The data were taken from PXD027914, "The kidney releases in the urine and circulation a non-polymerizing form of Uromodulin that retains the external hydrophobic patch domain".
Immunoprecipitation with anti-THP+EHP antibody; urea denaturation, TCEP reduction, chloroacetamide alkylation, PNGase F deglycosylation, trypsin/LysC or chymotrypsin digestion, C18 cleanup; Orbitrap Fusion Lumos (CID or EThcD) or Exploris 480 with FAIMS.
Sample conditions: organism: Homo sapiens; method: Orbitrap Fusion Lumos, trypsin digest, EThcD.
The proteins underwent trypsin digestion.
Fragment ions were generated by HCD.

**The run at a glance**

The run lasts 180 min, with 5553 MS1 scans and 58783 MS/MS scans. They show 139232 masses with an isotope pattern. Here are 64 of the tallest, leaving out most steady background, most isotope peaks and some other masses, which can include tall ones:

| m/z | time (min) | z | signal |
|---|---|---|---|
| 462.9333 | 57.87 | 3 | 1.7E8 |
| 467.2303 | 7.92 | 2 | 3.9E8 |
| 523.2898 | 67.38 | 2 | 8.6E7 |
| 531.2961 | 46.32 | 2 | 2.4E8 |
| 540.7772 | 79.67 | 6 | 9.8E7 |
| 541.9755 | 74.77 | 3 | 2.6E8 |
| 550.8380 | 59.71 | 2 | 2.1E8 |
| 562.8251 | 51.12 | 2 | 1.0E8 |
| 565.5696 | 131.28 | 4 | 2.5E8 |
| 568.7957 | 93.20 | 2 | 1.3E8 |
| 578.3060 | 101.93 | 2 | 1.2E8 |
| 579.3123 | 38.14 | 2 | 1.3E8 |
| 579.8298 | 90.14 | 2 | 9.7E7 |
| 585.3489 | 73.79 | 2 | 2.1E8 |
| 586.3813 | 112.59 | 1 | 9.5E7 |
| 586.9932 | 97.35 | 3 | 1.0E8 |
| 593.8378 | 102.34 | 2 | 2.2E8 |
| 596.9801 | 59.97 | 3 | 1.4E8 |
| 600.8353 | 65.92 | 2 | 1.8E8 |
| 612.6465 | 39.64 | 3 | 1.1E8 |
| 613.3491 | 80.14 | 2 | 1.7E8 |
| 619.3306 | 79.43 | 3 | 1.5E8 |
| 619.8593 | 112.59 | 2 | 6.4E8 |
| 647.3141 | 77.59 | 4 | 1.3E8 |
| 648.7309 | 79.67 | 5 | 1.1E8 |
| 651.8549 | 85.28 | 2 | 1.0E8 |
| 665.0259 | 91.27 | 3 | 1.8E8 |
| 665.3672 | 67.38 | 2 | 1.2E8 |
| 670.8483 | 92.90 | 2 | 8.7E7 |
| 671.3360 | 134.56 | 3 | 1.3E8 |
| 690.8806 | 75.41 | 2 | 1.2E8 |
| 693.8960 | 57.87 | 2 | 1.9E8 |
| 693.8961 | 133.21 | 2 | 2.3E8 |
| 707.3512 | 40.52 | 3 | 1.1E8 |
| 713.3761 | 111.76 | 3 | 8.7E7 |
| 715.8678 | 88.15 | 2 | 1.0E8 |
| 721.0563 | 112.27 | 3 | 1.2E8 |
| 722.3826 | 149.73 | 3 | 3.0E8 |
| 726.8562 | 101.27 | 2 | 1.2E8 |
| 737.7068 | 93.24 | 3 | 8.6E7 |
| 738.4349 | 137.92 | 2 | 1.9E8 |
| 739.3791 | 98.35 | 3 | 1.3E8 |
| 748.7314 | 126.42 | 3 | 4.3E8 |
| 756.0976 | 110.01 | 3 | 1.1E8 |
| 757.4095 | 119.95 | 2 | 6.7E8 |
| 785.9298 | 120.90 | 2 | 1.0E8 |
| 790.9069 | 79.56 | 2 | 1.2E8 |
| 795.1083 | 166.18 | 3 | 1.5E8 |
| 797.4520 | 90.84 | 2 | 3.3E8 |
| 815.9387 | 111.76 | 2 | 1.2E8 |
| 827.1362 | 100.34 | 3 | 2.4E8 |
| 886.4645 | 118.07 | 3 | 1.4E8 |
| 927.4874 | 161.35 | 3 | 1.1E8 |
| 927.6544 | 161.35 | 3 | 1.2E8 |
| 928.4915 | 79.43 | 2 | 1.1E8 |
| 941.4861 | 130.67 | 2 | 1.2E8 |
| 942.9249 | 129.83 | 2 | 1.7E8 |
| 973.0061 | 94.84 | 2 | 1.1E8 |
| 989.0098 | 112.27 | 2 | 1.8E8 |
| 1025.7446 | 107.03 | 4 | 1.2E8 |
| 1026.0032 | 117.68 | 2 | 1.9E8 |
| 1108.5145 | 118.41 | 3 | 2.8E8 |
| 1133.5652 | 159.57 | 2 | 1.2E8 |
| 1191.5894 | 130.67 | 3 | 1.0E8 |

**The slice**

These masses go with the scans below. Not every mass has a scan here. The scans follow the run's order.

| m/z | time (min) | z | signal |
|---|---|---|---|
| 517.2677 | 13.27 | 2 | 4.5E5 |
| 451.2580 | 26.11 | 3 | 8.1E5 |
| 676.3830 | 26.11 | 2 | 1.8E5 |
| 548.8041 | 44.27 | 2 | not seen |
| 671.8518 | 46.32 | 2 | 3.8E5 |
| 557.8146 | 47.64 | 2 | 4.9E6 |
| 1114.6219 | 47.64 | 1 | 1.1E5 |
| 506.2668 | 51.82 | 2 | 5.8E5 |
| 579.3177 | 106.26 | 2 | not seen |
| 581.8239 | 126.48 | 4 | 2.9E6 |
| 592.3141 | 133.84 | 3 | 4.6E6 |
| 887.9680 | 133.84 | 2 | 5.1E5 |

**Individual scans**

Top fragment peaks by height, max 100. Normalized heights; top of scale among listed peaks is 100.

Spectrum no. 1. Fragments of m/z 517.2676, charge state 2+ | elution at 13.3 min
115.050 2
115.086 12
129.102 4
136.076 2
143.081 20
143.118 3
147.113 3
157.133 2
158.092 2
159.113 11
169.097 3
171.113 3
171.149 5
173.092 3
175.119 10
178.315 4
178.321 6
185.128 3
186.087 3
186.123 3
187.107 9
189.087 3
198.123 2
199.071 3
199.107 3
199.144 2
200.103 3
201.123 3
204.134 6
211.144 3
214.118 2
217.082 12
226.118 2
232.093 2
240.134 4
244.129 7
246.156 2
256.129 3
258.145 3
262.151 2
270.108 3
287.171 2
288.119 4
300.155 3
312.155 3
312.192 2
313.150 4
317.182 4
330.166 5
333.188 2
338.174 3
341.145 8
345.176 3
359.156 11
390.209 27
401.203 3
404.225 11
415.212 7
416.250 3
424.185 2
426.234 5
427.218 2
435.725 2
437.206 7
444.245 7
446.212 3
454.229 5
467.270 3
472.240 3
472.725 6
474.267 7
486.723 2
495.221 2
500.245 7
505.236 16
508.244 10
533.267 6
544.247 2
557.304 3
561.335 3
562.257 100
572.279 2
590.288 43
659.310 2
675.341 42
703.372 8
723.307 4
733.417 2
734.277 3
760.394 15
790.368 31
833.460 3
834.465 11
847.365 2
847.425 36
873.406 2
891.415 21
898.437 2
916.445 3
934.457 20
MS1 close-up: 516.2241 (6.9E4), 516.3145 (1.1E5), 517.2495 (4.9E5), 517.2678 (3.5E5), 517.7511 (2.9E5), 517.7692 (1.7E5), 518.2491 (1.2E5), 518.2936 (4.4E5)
Ion assignments: 158.09 = y1-NH3; 159.11 = a2; 169.10 = b2-H2O; 175.12 = y1; 187.11 = b2; 232.09 = internal-SSG; 240.13 = internal-SGL-H2O; 256.13 = b3-H2O; 258.15 = internal-SGL; 300.16 = internal-LGE; 313.15 = b4-H2O; 345.18 = internal-SSGL; 359.16 = internal-EGAT; 404.23 = y4; 415.21 = y9-H2O++; 416.25 = a5; 426.23 = b5-H2O; 444.25 = b5; 533.27 = y5; 572.28 = y6-H2O; 590.29 = y6; 703.37 = y7; 760.39 = y8; 847.43 = y9; 916.45 = y10-H2O; 934.46 = y10
Peptide: VSSGLGEGATR
Estimated confidence: firm

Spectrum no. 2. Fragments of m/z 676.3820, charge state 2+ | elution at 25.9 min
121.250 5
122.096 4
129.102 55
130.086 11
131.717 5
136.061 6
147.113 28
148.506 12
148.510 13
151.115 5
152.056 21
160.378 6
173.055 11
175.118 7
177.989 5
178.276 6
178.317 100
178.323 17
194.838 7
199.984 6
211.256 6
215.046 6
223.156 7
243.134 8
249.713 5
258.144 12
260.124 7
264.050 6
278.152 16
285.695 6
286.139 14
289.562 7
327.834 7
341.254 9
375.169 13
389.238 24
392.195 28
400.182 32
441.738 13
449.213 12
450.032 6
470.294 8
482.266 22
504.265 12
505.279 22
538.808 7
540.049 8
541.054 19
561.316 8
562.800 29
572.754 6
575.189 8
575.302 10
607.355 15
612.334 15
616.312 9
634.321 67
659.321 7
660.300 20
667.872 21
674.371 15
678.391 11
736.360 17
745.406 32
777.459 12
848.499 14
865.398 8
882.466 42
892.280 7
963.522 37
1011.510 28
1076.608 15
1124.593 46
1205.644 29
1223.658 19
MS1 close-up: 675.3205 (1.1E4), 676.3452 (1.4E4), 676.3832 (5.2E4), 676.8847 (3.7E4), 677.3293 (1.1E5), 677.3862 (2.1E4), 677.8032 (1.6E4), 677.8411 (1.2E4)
Ion assignments: 129.10 = y1-H2O; 130.09 = y1-NH3; 147.11 = y1; 243.13 = internal-IE; 258.14 = y2-H2O; 286.14 = internal-VAD; 341.25 = b3; 389.24 = y3; 441.74 = y8++; 470.29 = b4; 482.27 = b9++; 504.27 = y4; 538.81 = b10++; 562.80 = y10++; 575.30 = y5; 607.36 = b5; 612.33 = y11++; 667.87 = p-NH3++; 674.37 = y6; 678.39 = b6; 745.41 = y7; 777.46 = b7; 848.50 = b8; 882.47 = y8; 963.52 = b9; 1011.51 = y9; 1076.61 = b10; 1124.59 = y10; 1205.64 = b11; 1223.66 = y11
Peptide: KVIEHAVADLEK
Estimated confidence: firm

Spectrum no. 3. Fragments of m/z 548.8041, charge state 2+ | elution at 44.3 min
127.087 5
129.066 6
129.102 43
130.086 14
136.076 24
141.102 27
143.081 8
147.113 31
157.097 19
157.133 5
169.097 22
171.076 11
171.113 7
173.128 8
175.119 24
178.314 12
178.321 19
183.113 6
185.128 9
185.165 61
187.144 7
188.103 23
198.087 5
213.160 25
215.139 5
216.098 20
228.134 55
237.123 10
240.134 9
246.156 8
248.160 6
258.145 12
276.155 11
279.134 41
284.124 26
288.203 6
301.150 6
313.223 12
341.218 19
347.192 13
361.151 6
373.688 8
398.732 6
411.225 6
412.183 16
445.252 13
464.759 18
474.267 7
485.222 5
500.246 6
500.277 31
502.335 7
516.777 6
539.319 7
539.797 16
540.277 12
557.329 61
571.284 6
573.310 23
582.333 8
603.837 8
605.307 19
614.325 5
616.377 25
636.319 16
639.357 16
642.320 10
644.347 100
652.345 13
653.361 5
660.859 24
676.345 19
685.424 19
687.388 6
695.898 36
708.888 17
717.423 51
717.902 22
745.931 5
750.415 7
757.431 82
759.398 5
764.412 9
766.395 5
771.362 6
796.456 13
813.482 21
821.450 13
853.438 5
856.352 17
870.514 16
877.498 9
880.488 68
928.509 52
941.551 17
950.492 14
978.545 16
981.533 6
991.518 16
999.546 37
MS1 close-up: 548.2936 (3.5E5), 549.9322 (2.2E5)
Ion assignments: 129.10 = y1-H2O; 130.09 = y1-NH3; 141.10 = a2; 147.11 = y1; 169.10 = b2; 258.15 = y2-H2O; 276.16 = y2; 284.12 = b3; 347.19 = y3; 398.73 = y7-NH3++; 411.23 = b8++; 412.18 = b4; 464.76 = y8++; 500.28 = y9++; 539.32 = y5-H2O; 539.80 = p-H2O++; 540.28 = b5; 557.33 = y5; 685.42 = y6; 750.42 = b7; 796.46 = y7-NH3; 813.48 = y7; 821.45 = b8; 928.51 = y8; 950.49 = b9; 981.53 = y9-H2O; 999.55 = y9
Peptide: PADQKPLAEK
Estimated confidence: firm

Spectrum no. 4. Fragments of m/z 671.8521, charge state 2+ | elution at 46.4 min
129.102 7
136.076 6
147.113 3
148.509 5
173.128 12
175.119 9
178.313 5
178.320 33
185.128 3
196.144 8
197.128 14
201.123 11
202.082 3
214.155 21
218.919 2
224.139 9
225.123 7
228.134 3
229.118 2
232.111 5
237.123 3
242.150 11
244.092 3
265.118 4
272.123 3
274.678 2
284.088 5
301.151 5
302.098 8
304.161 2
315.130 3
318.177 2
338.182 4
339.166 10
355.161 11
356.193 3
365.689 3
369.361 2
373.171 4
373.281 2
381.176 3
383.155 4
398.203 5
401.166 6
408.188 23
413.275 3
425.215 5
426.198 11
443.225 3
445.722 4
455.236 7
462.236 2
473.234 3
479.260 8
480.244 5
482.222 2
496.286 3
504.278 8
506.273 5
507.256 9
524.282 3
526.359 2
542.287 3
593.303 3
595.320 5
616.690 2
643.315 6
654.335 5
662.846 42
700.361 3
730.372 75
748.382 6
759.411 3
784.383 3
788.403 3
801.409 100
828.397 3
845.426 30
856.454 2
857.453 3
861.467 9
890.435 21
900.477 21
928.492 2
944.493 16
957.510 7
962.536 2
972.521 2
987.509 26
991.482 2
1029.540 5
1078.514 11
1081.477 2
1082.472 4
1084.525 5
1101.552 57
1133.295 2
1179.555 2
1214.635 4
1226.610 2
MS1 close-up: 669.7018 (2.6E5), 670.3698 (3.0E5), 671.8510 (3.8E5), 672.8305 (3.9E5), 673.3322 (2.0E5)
Ion assignments: 173.13 = internal-SI-CO; 175.12 = y1; 201.12 = internal-SI; 202.08 = internal-NS; 214.16 = a2; 224.14 = b2-H2O; 225.12 = b2-NH3; 228.13 = internal-LN; 242.15 = b2; 301.15 = internal-NSV; 304.16 = y2; 338.18 = b3-H2O; 339.17 = b3-NH3; 356.19 = b3; 365.69 = y6++; 425.22 = b4-H2O; 426.20 = b4-NH3; 443.23 = b4; 504.28 = y4; 524.28 = b5-H2O; 542.29 = b5; 595.32 = b6-H2O; 662.85 = p-H2O++; 730.37 = y6; 784.38 = y7-NH3; 801.41 = y7; 900.48 = y8; 987.51 = y9; 1084.53 = y10-NH3; 1101.55 = y10; 1214.64 = y11
Peptide: QLNSVAPESIER
Estimated confidence: firm

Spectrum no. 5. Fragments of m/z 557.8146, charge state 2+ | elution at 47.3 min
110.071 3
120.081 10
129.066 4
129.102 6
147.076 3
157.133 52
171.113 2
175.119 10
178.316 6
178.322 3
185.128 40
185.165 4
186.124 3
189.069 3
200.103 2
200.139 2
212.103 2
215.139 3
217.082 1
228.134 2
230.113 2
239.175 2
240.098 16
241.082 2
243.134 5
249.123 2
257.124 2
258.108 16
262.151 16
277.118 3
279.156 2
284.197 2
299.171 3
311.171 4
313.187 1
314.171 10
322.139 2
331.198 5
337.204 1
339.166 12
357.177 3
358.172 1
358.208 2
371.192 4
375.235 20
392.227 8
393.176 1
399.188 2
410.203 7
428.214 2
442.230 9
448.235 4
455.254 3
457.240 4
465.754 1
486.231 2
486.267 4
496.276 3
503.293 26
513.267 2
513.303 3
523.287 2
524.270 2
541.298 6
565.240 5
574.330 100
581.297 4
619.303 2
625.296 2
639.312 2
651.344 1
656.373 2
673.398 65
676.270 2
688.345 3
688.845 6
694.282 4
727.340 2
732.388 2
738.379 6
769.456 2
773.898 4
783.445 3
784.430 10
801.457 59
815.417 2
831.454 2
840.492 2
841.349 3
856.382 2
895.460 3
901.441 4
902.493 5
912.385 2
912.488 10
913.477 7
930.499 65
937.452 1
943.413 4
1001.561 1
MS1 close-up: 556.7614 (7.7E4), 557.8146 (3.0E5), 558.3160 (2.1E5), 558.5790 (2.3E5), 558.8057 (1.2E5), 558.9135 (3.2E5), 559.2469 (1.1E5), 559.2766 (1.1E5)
Ion assignments: 157.13 = a2; 171.11 = internal-VA; 175.12 = y1; 185.13 = b2; 200.10 = internal-AQ; 200.14 = internal-QV-CO; 215.14 = internal-LE-CO; 228.13 = internal-QV; 230.11 = internal-EQ-CO; 240.10 = internal-EQ-H2O; 243.13 = internal-LE; 258.11 = internal-EQ; 262.15 = y2; 279.16 = y5-NH3++; 299.17 = internal-QVA; 313.19 = internal-AQL; 314.17 = b3; 337.20 = y6++; 339.17 = internal-EQV-H2O; 357.18 = internal-EQV; 358.21 = y3-NH3; 371.19 = internal-LEQ; 375.24 = y3; 392.23 = y7-H2O++; 428.21 = internal-EQVA; 442.23 = b4; 457.24 = y8-NH3++; 465.75 = y8++; 486.27 = y4-NH3; 503.29 = y4; 513.30 = a5; 523.29 = b5-H2O; 524.27 = b5-NH3; 541.30 = b5; 574.33 = y5; 656.37 = y6-NH3; 673.40 = y6; 783.45 = y7-H2O; 784.43 = y7-NH3; 801.46 = y7; 912.49 = y8-H2O; 913.48 = y8-NH3; 930.50 = y8
Peptide: ALEQVAQLSR
Estimated confidence: firm

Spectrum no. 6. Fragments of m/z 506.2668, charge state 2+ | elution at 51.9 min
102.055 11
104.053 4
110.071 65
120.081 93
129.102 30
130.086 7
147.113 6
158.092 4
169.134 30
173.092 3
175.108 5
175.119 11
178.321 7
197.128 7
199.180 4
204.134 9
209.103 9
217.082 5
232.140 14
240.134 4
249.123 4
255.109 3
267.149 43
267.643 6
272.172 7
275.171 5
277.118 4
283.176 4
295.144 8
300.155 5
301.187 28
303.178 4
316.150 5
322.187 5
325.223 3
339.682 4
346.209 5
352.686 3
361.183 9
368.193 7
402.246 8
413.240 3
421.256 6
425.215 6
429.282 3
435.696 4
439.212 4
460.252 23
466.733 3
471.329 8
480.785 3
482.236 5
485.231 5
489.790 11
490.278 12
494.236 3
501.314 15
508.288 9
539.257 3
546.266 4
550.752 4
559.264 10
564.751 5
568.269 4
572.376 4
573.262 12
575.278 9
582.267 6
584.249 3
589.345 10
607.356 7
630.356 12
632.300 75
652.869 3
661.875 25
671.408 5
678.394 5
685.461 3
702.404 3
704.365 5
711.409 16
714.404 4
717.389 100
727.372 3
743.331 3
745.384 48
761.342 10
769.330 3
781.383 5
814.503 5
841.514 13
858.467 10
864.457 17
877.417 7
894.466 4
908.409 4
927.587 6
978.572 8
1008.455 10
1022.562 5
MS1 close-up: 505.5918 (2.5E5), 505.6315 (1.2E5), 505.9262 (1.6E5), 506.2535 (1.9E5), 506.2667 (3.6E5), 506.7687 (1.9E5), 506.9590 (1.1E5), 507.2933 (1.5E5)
Ion assignments: 102.06 = imm E; 120.08 = imm F; 158.09 = y1-NH3; 175.12 = y1; 267.15 = a2; 295.14 = b2; 303.18 = y2; 316.15 = internal-SEV; 402.25 = y3; 501.31 = y4; 630.36 = y5; 717.39 = y6; 864.46 = y7
Peptide: FFSEVVQR
Estimated confidence: firm
Further peaks fit a co-eluting peptide: HALVSVFEGNDAAGK, charge 3, m/z 505.59; its peaks: 147.11 = y1; 204.13 = y2; 209.10 = b2; 275.17 = y3; 322.19 = b3; 346.21 = y4; 421.26 = b4; 508.29 = b5; 575.28 = y6; 607.36 = b6; 632.30 = y7; 761.34 = y8; 908.41 = y9

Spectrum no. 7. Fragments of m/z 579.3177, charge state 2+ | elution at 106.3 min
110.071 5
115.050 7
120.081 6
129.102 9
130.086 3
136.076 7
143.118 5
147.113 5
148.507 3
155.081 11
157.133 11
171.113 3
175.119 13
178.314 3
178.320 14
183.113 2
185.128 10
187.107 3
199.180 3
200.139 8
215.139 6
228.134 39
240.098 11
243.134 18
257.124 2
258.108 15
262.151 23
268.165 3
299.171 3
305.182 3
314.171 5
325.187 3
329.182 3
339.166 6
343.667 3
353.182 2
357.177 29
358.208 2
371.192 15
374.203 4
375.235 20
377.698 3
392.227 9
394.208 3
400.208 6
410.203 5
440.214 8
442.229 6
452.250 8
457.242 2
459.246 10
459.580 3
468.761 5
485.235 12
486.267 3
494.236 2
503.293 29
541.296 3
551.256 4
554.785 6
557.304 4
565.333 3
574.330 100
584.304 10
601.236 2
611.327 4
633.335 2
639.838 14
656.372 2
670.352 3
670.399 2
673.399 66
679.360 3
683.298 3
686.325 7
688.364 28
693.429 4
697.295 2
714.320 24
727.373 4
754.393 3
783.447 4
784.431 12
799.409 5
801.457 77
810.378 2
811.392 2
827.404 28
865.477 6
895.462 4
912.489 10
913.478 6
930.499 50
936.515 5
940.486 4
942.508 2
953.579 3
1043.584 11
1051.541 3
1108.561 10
Relative to scan 5, this peptide measures about 43.01 Da heavier. The peaks in common include scan 5's y1, y2, y3, y4, y5, y6, y7 and y8. Shifted by that mass: that scan's b2 to 228.13, b3 to 357.18, b4 to 485.24, b5 to 584.30.
Ion assignments: 115.05 = b1; 143.12 = internal-VA-CO; 171.11 = internal-VA; 175.12 = y1; 200.14 = a2; 215.14 = internal-LE-CO; 228.13 = b2; 240.10 = internal-EQ-H2O; 243.13 = internal-LE; 258.11 = internal-EQ; 262.15 = y2; 299.17 = internal-QVA; 329.18 = a3; 339.17 = b3-H2O; 353.18 = internal-LEQ-H2O; 357.18 = b3; 358.21 = y3-NH3; 371.19 = internal-LEQ; 375.24 = y3; 392.23 = y7-H2O++; 457.24 = y8-NH3++; 485.24 = b4; 486.27 = y4-NH3; 503.29 = y4; 557.30 = y5-NH3; 574.33 = y5; 584.30 = b5; 656.37 = y6-NH3; 673.40 = y6; 783.45 = y7-H2O; 784.43 = y7-NH3; 801.46 = y7; 912.49 = y8-H2O; 913.48 = y8-NH3; 930.50 = y8; 1043.58 = y9
Peptide: (carb)-ALEQVAQLSR
Estimated confidence: good

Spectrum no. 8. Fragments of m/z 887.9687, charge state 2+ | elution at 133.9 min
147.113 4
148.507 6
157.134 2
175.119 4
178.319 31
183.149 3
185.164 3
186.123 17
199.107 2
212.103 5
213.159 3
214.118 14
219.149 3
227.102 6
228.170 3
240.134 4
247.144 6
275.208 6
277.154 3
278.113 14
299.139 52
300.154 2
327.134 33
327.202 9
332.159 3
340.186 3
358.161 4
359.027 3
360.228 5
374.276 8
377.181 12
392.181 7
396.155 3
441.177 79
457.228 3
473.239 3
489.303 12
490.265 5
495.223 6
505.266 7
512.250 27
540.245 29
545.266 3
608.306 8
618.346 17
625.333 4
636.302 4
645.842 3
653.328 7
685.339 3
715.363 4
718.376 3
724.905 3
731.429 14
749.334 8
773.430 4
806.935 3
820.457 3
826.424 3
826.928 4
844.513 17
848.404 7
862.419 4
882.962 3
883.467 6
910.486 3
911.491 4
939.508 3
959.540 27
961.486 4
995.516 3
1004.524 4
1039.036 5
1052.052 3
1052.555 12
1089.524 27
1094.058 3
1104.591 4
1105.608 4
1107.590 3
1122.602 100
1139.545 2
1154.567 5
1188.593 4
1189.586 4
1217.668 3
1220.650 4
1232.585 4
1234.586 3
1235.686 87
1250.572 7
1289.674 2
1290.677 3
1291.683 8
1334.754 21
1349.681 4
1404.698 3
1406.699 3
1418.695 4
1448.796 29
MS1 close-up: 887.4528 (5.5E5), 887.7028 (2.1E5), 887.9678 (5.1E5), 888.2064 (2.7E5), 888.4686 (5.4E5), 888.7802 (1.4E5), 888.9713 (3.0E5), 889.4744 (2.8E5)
Ion assignments: 147.11 = y1; 185.16 = internal-VI-CO; 186.12 = internal-NV-CO; 213.16 = internal-VI; 214.12 = internal-NV; 228.17 = internal-VK; 275.21 = y2; 277.15 = internal-IY; 278.11 = internal-YN; 299.14 = a2; 327.13 = b2; 327.20 = internal-NVI; 358.16 = internal-IED; 374.28 = y3; 377.18 = internal-YNV; 392.18 = internal-IYD; 441.18 = b3; 457.23 = internal-IEDV; 489.30 = y4; 490.27 = internal-YNVI; 505.27 = internal-IYDI; 512.25 = a4; 540.25 = b4; 618.35 = y5; 625.33 = a5; 636.30 = b5-NH3; 653.33 = b5; 724.91 = y12++; 731.43 = y6; 844.51 = y7; 959.54 = y8; 1104.59 = y9-H2O; 1122.60 = y9; 1217.67 = y10-H2O; 1235.69 = y10; 1334.75 = y11; 1448.80 = y12
Peptide: YYNVIYDIIEDVKK
Estimated confidence: firm

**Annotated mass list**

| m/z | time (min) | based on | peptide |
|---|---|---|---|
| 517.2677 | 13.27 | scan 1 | VSSGLGEGATR |
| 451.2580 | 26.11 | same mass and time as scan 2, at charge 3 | KVIEHAVADLEK |
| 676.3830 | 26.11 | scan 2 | KVIEHAVADLEK |
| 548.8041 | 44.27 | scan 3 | PADQKPLAEK |
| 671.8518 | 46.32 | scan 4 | QLNSVAPESIER |
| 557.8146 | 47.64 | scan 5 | ALEQVAQLSR |
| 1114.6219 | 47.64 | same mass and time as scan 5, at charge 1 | ALEQVAQLSR |
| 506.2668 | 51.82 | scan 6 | FFSEVVQR |
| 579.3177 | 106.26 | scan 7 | (carb)-ALEQVAQLSR |
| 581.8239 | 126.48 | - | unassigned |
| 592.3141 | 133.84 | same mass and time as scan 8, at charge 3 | YYNVIYDIIEDVKK |
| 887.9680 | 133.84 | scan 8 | YYNVIYDIIEDVKK |